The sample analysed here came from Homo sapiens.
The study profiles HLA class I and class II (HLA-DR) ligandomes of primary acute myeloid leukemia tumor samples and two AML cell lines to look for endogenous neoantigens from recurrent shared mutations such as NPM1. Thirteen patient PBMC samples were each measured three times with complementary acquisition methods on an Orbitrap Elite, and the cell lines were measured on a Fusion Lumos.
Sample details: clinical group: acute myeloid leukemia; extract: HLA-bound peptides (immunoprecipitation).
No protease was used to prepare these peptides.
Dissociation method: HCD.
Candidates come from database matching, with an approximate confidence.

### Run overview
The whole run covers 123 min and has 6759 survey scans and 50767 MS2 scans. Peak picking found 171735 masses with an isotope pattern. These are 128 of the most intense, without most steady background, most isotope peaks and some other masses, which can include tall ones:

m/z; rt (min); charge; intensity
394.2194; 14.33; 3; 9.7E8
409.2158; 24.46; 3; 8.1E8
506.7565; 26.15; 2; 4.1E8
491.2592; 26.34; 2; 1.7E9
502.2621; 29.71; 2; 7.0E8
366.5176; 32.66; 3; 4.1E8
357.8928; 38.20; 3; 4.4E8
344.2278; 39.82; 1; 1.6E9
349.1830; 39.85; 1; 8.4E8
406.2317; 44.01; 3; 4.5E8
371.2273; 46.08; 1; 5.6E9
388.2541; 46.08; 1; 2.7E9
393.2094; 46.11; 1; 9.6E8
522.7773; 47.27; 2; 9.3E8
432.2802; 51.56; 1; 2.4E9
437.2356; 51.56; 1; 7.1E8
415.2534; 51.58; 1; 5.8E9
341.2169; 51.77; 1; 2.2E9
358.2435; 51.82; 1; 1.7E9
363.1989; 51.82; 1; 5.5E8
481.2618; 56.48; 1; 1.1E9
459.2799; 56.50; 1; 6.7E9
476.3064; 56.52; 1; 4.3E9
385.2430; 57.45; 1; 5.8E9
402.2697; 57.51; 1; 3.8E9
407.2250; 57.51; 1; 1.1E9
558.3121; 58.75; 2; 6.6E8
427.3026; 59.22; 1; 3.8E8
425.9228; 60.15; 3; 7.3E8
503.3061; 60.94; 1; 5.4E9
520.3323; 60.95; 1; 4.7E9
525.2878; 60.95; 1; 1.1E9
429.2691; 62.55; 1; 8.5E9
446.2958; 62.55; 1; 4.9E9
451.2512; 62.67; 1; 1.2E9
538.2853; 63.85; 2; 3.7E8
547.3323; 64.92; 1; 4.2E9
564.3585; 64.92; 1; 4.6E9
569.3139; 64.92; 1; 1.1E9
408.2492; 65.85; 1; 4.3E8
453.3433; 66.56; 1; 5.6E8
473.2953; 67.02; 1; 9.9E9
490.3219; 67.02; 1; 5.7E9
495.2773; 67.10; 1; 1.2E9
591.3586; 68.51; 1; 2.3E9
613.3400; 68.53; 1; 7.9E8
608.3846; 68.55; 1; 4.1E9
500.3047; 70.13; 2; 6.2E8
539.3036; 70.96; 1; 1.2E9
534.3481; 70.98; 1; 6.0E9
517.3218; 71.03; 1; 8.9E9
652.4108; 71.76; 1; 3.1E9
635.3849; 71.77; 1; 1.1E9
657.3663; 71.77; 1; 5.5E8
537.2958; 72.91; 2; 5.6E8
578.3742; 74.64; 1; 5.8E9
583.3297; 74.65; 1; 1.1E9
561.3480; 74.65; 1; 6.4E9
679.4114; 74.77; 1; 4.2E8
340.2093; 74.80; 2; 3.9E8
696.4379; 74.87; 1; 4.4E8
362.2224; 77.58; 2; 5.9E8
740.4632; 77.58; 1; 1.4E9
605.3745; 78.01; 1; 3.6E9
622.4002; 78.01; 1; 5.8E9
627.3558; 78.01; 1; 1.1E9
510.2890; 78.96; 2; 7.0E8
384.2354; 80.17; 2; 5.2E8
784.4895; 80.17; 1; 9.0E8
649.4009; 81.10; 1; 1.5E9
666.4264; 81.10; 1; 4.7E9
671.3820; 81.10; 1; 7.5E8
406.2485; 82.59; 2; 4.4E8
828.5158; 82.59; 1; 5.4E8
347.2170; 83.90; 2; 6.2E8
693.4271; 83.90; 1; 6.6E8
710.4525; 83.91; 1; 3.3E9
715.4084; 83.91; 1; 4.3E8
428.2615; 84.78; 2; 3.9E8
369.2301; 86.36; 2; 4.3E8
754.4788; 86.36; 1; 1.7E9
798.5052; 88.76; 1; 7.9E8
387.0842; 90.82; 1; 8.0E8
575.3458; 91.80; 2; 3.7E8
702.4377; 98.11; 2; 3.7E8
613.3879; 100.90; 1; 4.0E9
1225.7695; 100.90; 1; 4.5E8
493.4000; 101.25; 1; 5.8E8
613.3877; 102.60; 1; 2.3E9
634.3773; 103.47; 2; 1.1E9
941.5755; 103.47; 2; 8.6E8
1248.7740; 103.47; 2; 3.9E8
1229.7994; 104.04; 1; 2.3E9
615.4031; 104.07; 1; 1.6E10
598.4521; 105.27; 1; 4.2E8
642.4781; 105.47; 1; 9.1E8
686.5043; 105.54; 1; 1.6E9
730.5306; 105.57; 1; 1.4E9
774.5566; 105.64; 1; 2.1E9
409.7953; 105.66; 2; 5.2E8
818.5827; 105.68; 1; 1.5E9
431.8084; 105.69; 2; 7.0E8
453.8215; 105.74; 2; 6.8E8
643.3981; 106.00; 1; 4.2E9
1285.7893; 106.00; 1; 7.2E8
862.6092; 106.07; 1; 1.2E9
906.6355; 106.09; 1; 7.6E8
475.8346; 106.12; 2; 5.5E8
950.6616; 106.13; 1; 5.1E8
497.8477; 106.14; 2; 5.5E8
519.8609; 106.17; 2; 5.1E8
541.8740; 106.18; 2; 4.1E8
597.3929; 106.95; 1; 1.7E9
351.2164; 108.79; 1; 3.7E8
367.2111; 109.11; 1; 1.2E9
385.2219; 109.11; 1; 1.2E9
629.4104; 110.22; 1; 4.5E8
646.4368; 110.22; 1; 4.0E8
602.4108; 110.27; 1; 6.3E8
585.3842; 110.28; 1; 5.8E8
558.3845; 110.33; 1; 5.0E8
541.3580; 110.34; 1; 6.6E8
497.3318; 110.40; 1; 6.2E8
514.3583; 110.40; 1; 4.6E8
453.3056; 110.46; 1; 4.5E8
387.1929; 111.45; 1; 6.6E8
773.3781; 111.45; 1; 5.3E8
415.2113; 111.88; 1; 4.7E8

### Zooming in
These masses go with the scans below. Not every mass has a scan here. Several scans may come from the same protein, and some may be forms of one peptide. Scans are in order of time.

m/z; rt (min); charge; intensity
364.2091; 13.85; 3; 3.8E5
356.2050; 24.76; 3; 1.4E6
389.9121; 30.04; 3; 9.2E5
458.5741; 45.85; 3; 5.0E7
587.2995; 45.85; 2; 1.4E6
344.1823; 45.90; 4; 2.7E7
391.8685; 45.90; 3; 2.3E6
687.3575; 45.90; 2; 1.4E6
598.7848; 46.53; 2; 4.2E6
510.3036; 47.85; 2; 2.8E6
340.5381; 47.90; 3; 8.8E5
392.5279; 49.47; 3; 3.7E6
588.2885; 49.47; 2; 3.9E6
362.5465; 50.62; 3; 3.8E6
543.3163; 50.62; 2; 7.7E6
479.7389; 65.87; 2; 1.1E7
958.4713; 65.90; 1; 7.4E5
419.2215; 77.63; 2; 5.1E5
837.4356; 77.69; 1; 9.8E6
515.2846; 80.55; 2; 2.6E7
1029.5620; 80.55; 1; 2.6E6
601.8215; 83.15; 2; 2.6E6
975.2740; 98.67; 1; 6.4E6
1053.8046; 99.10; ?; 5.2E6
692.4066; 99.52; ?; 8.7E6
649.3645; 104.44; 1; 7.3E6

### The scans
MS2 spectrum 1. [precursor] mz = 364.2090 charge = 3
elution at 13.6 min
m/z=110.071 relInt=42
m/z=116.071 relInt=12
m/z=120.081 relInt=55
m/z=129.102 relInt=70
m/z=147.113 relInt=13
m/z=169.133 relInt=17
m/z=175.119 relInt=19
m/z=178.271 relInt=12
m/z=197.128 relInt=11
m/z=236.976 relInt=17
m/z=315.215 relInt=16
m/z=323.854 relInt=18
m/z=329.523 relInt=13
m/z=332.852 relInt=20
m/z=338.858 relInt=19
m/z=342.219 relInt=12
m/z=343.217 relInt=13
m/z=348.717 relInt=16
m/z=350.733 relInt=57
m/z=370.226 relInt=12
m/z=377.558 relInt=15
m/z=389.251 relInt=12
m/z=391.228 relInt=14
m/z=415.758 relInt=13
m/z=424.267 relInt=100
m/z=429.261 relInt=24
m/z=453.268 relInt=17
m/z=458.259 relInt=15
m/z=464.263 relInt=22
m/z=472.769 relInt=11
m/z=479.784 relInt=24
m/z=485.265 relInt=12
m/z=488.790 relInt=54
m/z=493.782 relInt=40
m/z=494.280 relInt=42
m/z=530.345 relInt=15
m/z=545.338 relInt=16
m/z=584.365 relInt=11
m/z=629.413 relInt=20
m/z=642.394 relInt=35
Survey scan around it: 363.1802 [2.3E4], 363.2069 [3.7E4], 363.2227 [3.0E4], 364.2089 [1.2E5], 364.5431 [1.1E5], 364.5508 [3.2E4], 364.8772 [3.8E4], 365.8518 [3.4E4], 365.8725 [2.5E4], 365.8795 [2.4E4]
Annotation:
350.733  y6++
424.267  y7++ +F
488.790  y8++ +E
584.365  y5-NH3
342.219  y6-NH3++
415.758  y7-NH3++
479.784  y8-H2O++
120.081  F immonium
Leading candidate: NEFVRKRAA
P(correct): 90%
From: Probable ATP-dependent RNA helicase DDX10 (DDX10, Q13206)

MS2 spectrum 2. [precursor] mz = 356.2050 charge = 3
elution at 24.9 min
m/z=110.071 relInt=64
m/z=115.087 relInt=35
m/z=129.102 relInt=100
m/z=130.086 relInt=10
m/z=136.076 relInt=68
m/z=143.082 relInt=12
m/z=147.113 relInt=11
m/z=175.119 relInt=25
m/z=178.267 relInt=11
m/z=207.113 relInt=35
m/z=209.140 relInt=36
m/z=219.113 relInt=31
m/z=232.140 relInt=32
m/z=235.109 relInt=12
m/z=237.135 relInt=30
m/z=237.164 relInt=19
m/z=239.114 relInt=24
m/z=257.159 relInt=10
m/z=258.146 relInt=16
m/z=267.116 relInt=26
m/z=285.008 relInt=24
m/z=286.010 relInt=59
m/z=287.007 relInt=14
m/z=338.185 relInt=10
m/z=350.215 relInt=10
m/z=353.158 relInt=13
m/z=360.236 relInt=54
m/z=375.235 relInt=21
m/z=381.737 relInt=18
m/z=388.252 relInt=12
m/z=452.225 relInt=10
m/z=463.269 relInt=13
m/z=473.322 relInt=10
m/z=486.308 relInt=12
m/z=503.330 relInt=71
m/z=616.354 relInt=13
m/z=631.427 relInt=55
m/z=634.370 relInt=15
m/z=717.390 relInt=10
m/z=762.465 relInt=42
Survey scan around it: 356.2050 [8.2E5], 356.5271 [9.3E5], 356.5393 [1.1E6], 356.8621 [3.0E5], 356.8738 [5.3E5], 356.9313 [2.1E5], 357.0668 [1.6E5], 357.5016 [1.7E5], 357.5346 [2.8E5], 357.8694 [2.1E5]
Annotation:
175.119  y1 +R
232.140  y2 +G
360.236  y3 +K
473.322  y4 +I
237.164  y4++
717.390  y6 +ED
237.135  b2 +HV
350.215  b3 +I
209.140  a2
110.071  H immonium
Leading candidate: HVIEDIKGR
P(correct): 99%
From: DEP domain-containing protein 1A (DEPDC1, Q5TB30)

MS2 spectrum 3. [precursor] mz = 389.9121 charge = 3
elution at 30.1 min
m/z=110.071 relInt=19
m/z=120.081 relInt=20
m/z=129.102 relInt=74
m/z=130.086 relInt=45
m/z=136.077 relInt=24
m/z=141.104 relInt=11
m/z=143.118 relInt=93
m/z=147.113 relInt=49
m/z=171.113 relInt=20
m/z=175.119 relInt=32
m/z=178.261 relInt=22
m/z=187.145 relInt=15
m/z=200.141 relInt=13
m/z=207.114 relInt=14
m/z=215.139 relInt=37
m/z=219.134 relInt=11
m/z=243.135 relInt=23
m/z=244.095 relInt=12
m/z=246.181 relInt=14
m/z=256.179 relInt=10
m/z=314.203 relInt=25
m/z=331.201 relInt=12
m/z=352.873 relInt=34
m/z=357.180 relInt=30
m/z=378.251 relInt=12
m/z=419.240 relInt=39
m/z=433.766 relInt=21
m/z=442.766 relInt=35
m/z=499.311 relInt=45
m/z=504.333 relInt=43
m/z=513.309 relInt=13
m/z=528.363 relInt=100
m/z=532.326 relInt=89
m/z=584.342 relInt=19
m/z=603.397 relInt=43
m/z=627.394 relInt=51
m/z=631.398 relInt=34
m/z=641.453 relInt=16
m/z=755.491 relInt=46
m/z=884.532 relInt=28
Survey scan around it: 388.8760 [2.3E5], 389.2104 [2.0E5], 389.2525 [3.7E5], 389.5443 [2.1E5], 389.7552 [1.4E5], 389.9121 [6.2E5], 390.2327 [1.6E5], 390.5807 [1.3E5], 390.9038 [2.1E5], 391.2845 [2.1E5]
Annotation:
175.119  y1 +R
528.363  y4 +PKK
641.453  y5 +L
755.491  y6 +N
378.251  y6++
884.532  y7 +E
442.766  y7++
499.311  y8++ +I
171.113  b2 +AV
433.766  y7-H2O++
143.118  a2
357.180  IEN internal
Leading candidate: AVIENLPKKR
P(correct): 98%
From: Probable ATP-dependent RNA helicase DDX10 (DDX10, Q13206)

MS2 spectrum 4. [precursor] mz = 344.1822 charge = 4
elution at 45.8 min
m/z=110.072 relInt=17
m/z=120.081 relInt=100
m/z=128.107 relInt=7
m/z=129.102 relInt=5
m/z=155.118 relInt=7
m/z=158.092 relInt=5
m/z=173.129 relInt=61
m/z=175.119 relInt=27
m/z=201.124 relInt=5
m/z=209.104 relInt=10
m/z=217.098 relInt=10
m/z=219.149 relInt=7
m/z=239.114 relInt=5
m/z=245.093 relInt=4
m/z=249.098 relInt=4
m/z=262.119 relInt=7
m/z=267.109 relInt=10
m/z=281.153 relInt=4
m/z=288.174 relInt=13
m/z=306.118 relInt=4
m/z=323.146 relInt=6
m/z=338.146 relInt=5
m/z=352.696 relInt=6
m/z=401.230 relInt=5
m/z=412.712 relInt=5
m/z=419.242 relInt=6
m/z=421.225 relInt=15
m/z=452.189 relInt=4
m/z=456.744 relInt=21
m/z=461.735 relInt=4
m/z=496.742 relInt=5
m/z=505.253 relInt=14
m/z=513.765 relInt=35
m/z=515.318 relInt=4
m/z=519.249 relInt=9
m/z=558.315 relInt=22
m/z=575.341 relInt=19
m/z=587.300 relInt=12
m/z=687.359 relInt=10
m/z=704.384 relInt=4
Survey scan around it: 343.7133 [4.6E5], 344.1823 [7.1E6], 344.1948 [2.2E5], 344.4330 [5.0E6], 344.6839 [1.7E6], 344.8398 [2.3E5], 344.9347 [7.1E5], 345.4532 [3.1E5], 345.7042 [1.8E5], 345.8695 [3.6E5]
Annotation:
175.119  y1 +R
575.341  y4 +PFR
288.174  y4++
704.384  y5 +E
352.696  y5++
421.225  y6++ +H
281.153  y6+++
456.744  y7++ +A
513.765  y8++ +N
587.300  y9++ +F
201.124  b2 +TV
158.092  y1-NH3
558.315  y4-NH3
687.359  y5-NH3
412.712  y6-NH3++
505.253  y8-NH3++
173.129  a2
209.104  AH internal
239.114  HE-CO internal
249.098  HE-H2O internal
262.119  FN internal
267.109  HE internal
323.146  NAH internal
338.146  AHE internal
401.230  PFR internal
452.189  NAHE internal
110.072  H immonium
120.081  F immonium
Leading candidate: TVFNAHEPFRR
P(correct): 99%
From: E3 ubiquitin-protein ligase RNF5 (RNF5, Q99942)

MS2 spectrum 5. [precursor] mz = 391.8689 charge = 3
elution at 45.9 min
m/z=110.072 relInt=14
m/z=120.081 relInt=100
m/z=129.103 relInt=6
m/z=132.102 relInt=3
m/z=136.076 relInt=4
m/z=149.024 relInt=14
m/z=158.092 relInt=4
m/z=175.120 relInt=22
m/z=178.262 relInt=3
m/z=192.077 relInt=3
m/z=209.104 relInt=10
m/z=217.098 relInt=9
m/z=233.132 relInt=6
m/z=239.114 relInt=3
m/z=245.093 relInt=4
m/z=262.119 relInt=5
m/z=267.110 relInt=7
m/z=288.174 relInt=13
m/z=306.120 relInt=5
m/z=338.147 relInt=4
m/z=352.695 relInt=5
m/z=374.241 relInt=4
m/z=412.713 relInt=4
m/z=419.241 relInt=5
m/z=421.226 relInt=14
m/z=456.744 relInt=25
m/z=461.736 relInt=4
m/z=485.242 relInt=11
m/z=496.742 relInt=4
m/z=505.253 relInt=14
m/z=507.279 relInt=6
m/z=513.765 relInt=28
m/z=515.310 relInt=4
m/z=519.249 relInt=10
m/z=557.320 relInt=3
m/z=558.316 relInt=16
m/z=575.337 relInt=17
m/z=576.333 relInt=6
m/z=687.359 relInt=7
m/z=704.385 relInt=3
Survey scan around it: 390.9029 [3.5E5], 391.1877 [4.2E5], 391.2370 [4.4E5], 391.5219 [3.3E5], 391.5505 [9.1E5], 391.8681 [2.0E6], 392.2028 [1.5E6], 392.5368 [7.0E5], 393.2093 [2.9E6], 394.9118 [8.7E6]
Against scan 4, the neutral mass is about 200.11 Da lighter. Recurring here: that scan's y1, y4, y4++, y5, y5++, y6++, y7++ and y8++.
Annotation:
175.120  y1 +R
575.337  y4 +PFR
288.174  y4++
704.385  y5 +E
352.695  y5++
421.226  y6++ +H
456.744  y7++ +A
513.765  y8++ +N
262.119  b2 +FN
158.092  y1-NH3
558.316  y4-NH3
687.359  y5-NH3
412.713  y6-NH3++
505.253  y8-NH3++
245.093  b2-NH3
209.104  AH internal
239.114  HE-CO internal
267.110  HE internal
338.147  AHE internal
110.072  H immonium
120.081  F immonium
Leading candidate: FNAHEPFRR
P(correct): 99%
From: E3 ubiquitin-protein ligase RNF5 (RNF5, Q99942)

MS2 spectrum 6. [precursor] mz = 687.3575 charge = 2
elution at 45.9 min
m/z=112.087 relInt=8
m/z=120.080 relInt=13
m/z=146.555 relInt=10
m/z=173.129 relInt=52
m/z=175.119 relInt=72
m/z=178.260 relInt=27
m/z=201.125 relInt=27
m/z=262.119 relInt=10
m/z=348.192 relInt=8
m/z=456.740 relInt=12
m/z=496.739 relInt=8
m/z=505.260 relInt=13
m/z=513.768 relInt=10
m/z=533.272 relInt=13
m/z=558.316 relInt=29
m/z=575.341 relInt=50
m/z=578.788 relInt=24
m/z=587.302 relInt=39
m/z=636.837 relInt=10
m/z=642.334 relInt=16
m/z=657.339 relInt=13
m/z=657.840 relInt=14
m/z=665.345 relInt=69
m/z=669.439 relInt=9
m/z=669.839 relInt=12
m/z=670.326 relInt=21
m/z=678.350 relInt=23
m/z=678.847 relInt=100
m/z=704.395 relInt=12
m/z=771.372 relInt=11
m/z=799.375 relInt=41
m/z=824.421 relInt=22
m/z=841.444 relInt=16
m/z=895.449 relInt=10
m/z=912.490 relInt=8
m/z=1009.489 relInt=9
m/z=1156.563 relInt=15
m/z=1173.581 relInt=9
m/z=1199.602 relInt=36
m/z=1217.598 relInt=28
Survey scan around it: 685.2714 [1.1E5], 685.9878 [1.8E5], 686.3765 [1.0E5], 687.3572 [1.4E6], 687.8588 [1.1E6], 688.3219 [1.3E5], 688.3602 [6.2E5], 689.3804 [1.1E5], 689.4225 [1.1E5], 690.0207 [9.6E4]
Same neutral mass as scan 4, at another charge and at about the same time. The peaks in common include that scan's b2, y1, y4, y5, y7++, y8++ and y9++.
Annotation:
175.119  y1 +R
575.341  y4 +PFR
704.395  y5 +E
841.444  y6 +H
912.490  y7 +A
456.740  y7++
513.768  y8++ +N
1173.581  y9 +F
587.302  y9++
636.837  y10++ +V
201.125  b2 +TV
348.192  b3 +F
533.272  b5 +NA
670.326  b6 +H
799.375  b7 +E
1199.602  b10 +PFR
558.316  y4-NH3
824.421  y6-NH3
895.449  y7-NH3
1009.489  y8-NH3
505.260  y8-NH3++
1156.563  y9-NH3
578.788  y9-NH3++
173.129  a2
642.334  a6
678.350  parent-H2O++
678.847  parent-NH3++
262.119  FN internal
112.087  R-NH3 immonium
120.080  F immonium
Leading candidate: TVFNAHEPFRR
P(correct): 99%
From: E3 ubiquitin-protein ligase RNF5 (RNF5, Q99942)

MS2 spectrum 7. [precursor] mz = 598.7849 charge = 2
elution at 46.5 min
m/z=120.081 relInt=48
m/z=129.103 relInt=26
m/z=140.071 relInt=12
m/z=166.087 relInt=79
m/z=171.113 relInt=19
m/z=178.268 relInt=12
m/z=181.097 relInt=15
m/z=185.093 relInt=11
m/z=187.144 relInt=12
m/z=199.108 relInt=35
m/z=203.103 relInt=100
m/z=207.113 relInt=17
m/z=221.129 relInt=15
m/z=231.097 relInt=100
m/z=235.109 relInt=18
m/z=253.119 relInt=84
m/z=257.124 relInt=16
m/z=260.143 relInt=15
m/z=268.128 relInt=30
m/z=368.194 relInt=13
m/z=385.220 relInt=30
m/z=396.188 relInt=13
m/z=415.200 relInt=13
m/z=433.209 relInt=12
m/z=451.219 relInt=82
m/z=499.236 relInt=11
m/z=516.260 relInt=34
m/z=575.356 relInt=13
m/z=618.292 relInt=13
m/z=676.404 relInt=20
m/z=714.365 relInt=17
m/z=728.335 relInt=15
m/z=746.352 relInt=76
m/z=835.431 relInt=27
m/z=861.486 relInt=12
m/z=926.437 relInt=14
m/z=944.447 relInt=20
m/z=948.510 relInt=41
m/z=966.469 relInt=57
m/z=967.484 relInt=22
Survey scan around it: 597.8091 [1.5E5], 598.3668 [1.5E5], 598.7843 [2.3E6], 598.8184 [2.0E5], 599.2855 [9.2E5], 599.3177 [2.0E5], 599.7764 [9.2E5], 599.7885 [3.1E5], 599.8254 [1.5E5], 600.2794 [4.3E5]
Annotation:
166.087  y1 +F
253.119  y2 +S
451.219  y4 +PT
835.431  y8
966.469  y9 +M
231.097  b2 +TE
618.292  b5 +MKQ
746.352  b7 +GA
944.447  b9 +PT
235.109  y2-H2O
433.209  y4-H2O
728.335  b7-H2O
926.437  b9-H2O
203.103  a2
171.113  PT-CO internal
181.097  PT-H2O internal
199.108  PT internal
257.124  QGA internal
260.143  MK internal
385.220  KQGA internal
120.081  F immonium
Leading candidate: TEMKQGAPTSF
P(correct): 99%
From: Heterogeneous nuclear ribonucleoprotein U-like protein 1 (HNRNPUL1, Q9BUJ2)

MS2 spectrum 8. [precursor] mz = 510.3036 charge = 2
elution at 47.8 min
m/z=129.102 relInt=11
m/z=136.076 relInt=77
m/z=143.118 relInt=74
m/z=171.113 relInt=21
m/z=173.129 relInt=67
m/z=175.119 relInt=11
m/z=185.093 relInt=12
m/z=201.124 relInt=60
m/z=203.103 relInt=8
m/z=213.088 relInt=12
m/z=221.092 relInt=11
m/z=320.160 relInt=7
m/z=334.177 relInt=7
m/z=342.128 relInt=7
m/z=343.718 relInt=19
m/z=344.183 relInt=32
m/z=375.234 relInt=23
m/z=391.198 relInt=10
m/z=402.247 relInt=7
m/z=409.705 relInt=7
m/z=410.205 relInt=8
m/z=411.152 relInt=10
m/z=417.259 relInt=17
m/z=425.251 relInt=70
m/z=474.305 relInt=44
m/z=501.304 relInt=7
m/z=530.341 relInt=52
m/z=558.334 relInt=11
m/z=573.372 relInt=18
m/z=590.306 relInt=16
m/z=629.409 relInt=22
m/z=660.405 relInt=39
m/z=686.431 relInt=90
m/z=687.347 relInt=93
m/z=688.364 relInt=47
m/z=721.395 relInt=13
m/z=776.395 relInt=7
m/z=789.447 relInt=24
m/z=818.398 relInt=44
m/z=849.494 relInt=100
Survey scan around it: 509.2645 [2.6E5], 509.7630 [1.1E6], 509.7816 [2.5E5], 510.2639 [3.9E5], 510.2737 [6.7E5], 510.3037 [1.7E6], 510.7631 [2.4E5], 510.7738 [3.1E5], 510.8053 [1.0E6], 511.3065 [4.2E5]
Annotation:
417.259  y3 +NRK
530.341  y4 +L
629.409  y5 +V
686.431  y6 +G
343.718  y6++
849.494  y7 +Y
425.251  y7++
171.113  b2 +GI
334.177  b3 +Y
391.198  b4 +G
129.102  y1-H2O
143.118  a2
221.092  YG internal
320.160  YGV internal
136.076  Y immonium
Leading candidate: GIYGVLNRK
P(correct): 99%
From: Elongation factor 2 (EEF2, P13639)

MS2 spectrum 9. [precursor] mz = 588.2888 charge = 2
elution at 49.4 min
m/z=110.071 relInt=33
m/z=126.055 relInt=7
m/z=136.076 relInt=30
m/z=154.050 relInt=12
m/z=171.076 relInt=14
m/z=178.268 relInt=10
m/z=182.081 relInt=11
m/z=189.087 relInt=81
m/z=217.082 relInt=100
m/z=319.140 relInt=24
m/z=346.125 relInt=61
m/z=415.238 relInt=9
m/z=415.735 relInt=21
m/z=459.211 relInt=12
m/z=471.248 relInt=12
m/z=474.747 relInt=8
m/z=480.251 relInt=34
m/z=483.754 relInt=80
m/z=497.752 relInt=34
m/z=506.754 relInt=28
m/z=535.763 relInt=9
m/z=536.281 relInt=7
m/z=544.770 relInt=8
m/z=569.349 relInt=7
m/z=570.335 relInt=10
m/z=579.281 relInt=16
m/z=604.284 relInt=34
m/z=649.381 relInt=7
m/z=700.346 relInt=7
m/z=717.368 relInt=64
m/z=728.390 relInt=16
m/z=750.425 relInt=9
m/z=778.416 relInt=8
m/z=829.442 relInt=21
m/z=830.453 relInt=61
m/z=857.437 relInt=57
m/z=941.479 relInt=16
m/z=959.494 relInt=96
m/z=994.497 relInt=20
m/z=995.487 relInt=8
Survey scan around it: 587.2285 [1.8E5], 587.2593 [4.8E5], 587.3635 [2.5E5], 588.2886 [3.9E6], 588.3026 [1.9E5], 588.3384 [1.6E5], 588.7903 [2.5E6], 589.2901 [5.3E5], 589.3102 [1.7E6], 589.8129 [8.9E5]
Annotation:
182.081  y1 +Y
319.140  y2 +H
604.284  y4 +RE
717.368  y5 +L
830.453  y6 +L
959.494  y7 +E
480.251  y7++
544.770  y8++ +E
217.082  b2 +SE
346.125  b3 +E
459.211  b4 +L
728.390  b6 +LR
857.437  b7 +E
994.497  b8 +H
497.752  b8++
700.346  y5-NH3
941.479  y7-H2O
471.248  y7-H2O++
535.763  y8-H2O++
189.087  a2
829.442  a7
579.281  parent-H2O++
110.071  H immonium
136.076  Y immonium
Leading candidate: SEELLREHY
P(correct): 99%
From: Nucleoside diphosphate kinase 3 (NME3, Q13232)

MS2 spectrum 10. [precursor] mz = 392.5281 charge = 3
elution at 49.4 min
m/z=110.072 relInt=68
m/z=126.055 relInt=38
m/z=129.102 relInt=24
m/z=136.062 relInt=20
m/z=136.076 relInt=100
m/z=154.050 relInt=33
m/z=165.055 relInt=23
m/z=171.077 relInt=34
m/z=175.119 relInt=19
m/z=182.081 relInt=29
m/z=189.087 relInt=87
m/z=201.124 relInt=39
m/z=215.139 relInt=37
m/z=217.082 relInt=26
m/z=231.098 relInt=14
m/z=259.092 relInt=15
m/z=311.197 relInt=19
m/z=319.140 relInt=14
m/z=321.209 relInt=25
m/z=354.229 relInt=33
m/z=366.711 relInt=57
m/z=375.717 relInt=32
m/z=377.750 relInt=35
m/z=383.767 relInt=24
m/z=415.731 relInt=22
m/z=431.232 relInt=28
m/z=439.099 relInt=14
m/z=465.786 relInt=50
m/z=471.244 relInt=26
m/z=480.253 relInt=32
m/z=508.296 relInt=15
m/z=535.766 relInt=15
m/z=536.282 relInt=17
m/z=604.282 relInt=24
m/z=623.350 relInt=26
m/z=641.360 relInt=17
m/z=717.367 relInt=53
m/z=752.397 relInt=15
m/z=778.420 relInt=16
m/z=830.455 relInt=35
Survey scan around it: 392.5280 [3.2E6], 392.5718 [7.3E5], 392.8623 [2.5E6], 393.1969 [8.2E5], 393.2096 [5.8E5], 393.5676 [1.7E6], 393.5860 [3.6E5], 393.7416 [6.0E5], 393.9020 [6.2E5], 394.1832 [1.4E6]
Same neutral mass as scan 9, at another charge and at about the same time. Shared peaks include scan 9's b2, y1, y2, y4, y5, y6 and y7++.
Annotation:
182.081  y1 +Y
319.140  y2 +H
604.282  y4 +RE
717.367  y5 +L
830.455  y6 +L
415.731  y6++
480.253  y7++ +E
217.082  b2 +SE
471.244  y7-H2O++
535.766  y8-H2O++
189.087  a2
231.098  EE-CO internal
259.092  EE internal
110.072  H immonium
136.076  Y immonium
Leading candidate: SEELLREHY
P(correct): 99%
From: Nucleoside diphosphate kinase 3 (NME3, Q13232)

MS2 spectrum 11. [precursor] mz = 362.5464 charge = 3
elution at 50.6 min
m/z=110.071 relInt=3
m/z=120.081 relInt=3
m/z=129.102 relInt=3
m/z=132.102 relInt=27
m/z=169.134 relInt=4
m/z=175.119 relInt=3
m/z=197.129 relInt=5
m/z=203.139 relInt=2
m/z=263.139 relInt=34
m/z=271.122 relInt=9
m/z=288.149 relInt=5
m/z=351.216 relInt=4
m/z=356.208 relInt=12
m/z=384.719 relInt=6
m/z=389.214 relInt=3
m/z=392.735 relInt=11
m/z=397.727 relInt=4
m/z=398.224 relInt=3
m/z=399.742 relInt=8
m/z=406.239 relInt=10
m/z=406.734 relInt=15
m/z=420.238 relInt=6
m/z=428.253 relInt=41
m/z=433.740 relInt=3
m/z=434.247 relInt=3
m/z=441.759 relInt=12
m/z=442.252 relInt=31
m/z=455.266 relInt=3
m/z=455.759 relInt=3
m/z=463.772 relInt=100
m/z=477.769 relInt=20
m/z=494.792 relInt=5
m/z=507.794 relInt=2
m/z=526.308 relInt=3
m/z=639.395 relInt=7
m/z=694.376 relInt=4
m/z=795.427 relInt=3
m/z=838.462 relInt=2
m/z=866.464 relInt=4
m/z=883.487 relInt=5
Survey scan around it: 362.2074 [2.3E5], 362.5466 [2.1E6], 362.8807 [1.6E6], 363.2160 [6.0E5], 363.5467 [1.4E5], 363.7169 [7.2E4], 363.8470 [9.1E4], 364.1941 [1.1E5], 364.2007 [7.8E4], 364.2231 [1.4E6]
Annotation:
132.102  y1 +L
203.139  y2 +A
399.742  y8++
288.149  b2 +MR
356.208  b6++
406.734  b7++ +T
883.487  b8 +A
442.252  b8++
477.769  b9++ +A
271.122  b2-NH3
694.376  b6-NH3
795.427  b7-NH3
397.727  b7-H2O++
398.224  b7-NH3++
866.464  b8-NH3
433.740  b8-NH3++
Leading candidate: MRLGPRTAAL
P(correct): 99%
From: Reticulocalbin-2 (RCN2, Q14257)

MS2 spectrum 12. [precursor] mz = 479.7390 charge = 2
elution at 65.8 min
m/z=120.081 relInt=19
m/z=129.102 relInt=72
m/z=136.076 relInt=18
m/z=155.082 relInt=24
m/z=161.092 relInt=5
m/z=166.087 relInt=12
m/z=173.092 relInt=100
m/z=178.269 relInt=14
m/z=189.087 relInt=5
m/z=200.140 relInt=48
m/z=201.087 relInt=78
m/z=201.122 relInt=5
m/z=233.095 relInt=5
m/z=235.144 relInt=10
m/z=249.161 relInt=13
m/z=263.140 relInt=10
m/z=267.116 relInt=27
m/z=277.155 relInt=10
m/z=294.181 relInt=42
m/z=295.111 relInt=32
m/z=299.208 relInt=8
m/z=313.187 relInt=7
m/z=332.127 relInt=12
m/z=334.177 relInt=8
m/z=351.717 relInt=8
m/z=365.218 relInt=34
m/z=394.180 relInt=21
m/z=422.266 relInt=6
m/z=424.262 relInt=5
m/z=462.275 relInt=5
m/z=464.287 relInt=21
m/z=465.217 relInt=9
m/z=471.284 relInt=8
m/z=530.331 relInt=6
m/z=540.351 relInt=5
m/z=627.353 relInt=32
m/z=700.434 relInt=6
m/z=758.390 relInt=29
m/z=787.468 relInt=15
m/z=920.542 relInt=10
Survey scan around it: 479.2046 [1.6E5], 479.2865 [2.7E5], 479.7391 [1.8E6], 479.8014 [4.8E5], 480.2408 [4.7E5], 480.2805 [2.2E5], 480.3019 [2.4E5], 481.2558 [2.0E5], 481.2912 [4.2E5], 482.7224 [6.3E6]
Annotation:
166.087  y1 +F
294.181  y2 +K
365.218  y3 +A
464.287  y4 +V
627.353  y5 +Y
758.390  y6 +M
201.087  b2 +AE
332.127  b3 +M
277.155  y2-NH3
173.092  a2
200.140  AK internal
235.144  YV-CO internal
263.140  YV internal
267.116  MY-CO internal
295.111  MY internal
299.208  VAK internal
334.177  YVA internal
394.180  MYV internal
465.217  MYVA internal
120.081  F immonium
136.076  Y immonium
Leading candidate: AEMYVAKF
P(correct): 99%
From: Elongation factor 2 (EEF2, P13639)

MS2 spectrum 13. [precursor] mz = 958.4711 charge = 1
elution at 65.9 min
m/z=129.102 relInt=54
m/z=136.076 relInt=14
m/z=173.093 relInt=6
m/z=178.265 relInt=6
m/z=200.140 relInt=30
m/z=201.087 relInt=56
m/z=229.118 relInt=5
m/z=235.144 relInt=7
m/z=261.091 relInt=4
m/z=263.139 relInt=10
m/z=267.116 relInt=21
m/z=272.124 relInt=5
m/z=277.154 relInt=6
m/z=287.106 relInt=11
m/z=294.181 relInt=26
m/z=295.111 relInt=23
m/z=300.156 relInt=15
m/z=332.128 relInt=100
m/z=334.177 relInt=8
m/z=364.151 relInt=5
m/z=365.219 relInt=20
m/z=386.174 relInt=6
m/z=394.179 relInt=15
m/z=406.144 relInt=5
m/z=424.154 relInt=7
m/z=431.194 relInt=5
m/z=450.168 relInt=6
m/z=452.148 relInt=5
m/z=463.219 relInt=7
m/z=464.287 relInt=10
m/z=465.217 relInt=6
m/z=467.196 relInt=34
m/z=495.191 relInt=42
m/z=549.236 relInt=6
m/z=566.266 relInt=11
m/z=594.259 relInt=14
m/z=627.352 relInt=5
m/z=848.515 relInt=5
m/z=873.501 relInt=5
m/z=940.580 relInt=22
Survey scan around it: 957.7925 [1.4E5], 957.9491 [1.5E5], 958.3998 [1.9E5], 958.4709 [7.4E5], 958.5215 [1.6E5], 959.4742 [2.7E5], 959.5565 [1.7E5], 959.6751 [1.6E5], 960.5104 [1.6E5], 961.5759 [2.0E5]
Same neutral mass as scan 12, at another charge and at about the same time. Recurring here: that scan's b2, b3, y2, y3, y4 and y5.
Annotation:
294.181  y2 +KF
365.219  y3 +A
464.287  y4 +V
627.352  y5 +Y
201.087  b2 +AE
332.128  b3 +M
495.191  b4 +Y
594.259  b5 +V
173.093  a2
467.196  a4
566.266  a5
200.140  AK internal
235.144  YV-CO internal
261.091  EM internal
263.139  YV internal
267.116  MY-CO internal
295.111  MY internal
334.177  YVA internal
394.179  MYV internal
406.144  EMY-H2O internal
424.154  EMY internal
465.217  MYVA internal
136.076  Y immonium
Leading candidate: AEMYVAKF
P(correct): 99%
From: Elongation factor 2 (EEF2, P13639)

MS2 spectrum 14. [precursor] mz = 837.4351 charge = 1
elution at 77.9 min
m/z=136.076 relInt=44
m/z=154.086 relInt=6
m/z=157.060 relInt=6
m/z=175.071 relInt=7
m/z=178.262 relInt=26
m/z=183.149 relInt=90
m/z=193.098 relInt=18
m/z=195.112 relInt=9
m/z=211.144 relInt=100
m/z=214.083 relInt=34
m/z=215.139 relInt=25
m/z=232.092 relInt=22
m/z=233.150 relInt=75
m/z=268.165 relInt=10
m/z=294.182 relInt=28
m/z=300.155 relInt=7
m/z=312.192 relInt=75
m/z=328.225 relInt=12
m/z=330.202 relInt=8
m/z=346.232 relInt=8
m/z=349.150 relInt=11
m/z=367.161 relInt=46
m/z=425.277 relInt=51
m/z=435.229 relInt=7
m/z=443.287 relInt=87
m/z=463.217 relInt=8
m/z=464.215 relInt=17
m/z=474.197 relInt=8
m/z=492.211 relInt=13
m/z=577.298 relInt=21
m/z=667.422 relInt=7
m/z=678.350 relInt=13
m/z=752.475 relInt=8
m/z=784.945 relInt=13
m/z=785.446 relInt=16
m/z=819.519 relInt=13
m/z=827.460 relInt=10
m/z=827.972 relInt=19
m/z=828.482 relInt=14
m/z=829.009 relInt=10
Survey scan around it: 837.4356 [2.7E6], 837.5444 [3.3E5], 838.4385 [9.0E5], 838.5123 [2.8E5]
Annotation:
233.150  y2 +TI
346.232  y3 +L
443.287  y4 +P
175.071  b2 +SS
232.092  b3 +G
492.211  b5 +YP
215.139  y2-H2O
328.225  y3-H2O
425.277  y4-H2O
474.197  b5-H2O
464.215  a5
294.182  PLT-H2O internal
312.192  PLT internal
136.076  Y immonium
Leading candidate: SSGYPLTI
P(correct): 99%
From: Heterogeneous nuclear ribonucleoprotein U-like protein 1 (HNRNPUL1, Q9BUJ2)

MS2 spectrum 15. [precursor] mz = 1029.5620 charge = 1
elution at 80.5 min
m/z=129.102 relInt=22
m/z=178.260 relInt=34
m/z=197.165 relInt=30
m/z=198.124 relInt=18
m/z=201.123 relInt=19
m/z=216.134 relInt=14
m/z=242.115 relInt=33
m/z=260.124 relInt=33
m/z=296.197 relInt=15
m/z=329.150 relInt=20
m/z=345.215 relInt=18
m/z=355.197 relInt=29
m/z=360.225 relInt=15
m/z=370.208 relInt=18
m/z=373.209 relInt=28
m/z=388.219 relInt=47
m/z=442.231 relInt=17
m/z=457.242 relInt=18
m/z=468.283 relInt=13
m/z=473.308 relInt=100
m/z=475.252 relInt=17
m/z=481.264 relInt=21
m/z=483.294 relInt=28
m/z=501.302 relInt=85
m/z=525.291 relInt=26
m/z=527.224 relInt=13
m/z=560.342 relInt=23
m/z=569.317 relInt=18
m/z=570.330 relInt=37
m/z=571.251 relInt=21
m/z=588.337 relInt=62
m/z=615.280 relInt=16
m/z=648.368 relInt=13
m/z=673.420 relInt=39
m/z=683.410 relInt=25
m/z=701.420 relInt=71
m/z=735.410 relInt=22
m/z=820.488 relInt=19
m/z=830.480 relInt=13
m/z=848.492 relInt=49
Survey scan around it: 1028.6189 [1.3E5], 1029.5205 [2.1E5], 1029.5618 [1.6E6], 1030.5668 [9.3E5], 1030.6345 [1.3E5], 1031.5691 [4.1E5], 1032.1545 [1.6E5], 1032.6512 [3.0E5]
Annotation:
329.150  y2 +FY
442.231  y3 +L
216.134  b2 +KS
388.219  b4 +TA
501.302  b5 +I
588.337  b6 +S
701.420  b7 +L
848.492  b8 +F
370.208  b4-H2O
483.294  b5-H2O
570.330  b6-H2O
683.410  b7-H2O
830.480  b8-H2O
360.225  a4
473.308  a5
560.342  a6
673.420  a7
820.488  a8
201.123  IS internal
242.115  STA-H2O internal
260.124  STA internal
373.209  STAI internal
Leading candidate: KSTAISLFY
P(correct): 99%
From: Elongation factor 2 (EEF2, P13639)

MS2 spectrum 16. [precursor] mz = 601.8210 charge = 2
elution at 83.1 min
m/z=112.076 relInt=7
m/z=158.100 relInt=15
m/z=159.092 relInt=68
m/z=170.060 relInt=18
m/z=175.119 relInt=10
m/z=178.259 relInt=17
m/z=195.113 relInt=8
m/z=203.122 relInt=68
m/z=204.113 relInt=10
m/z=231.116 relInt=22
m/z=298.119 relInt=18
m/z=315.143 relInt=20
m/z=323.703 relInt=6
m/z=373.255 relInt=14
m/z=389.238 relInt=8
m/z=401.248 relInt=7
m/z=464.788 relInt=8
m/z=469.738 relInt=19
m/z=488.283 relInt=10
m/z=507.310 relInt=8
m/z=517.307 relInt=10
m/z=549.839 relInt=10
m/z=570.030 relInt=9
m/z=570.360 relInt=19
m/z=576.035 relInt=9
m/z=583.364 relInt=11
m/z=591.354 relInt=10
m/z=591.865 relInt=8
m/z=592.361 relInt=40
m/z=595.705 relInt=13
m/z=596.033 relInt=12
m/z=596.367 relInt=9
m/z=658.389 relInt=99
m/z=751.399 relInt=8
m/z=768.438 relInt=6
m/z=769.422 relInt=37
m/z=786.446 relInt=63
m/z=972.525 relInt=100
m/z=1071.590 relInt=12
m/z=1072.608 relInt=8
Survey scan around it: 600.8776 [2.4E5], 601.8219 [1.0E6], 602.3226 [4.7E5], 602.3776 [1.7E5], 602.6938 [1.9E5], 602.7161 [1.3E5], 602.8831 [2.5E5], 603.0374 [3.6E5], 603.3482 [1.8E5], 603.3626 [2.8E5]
Annotation:
175.119  y1 +R
373.255  y3 +VV
488.283  y4 +D
658.389  y6 +GL
786.446  y7 +Q
972.525  y8 +W
1071.590  y9 +V
231.116  b2 +MV
768.438  y7-H2O
769.422  y7-NH3
203.122  a2
315.143  WQ internal
159.092  W immonium
Leading candidate: MVWQGLDVVR
P(correct): 99%
From: Nucleoside diphosphate kinase 3 (NME3, Q13232)

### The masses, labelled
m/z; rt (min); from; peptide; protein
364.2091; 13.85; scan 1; NEFVRKRAA; DDX10
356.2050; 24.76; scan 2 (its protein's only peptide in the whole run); HVIEDIKGR; DEPDC1 (rests on one peptide)
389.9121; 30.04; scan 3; AVIENLPKKR; DDX10
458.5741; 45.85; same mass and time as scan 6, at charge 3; TVFNAHEPFRR; RNF5
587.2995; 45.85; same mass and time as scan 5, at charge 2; FNAHEPFRR; RNF5
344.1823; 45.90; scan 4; TVFNAHEPFRR; RNF5
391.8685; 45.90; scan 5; FNAHEPFRR; RNF5
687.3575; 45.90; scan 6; TVFNAHEPFRR; RNF5
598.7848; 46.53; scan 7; TEMKQGAPTSF; HNRNPUL1
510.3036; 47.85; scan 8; GIYGVLNRK; EEF2
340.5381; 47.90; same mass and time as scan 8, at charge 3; GIYGVLNRK; EEF2
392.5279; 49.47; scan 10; SEELLREHY; NME3
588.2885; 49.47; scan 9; SEELLREHY; NME3
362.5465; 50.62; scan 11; MRLGPRTAAL; RCN2
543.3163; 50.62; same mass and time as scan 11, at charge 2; MRLGPRTAAL; RCN2
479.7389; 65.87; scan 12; AEMYVAKF; EEF2
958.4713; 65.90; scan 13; AEMYVAKF; EEF2
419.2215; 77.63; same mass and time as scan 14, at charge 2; SSGYPLTI; HNRNPUL1
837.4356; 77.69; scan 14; SSGYPLTI; HNRNPUL1
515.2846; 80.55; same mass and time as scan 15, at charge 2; KSTAISLFY; EEF2
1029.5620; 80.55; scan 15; KSTAISLFY; EEF2
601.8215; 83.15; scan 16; MVWQGLDVVR; NME3
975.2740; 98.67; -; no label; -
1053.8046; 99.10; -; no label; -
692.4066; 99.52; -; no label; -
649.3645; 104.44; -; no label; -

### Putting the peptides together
- Scans 1 and 3: 2 peptides of Probable ATP-dependent RNA helicase DDX10 (DDX10, Q13206). These scans cover residues 238-247 and 359-367 of its 875 residues.
- Scans 4, 5 and 6: 2 peptides of E3 ubiquitin-protein ligase RNF5 (RNF5, Q99942). These scans cover residues 136-146 of its 180 residues.
- Scans 7 and 14: 2 peptides of Heterogeneous nuclear ribonucleoprotein U-like protein 1 (HNRNPUL1, Q9BUJ2). These scans cover residues 143-153 and 229-236 of its 856 residues.
- Scans 8, 12, 13 and 15: 3 peptides of Elongation factor 2 (EEF2, P13639). These scans cover residues 71-79, 229-236 and 758-766 of its 858 residues.
- Scans 9, 10 and 16: 2 peptides of Nucleoside diphosphate kinase 3 (NME3, Q13232). These scans cover residues 61-69 and 93-102 of its 169 residues.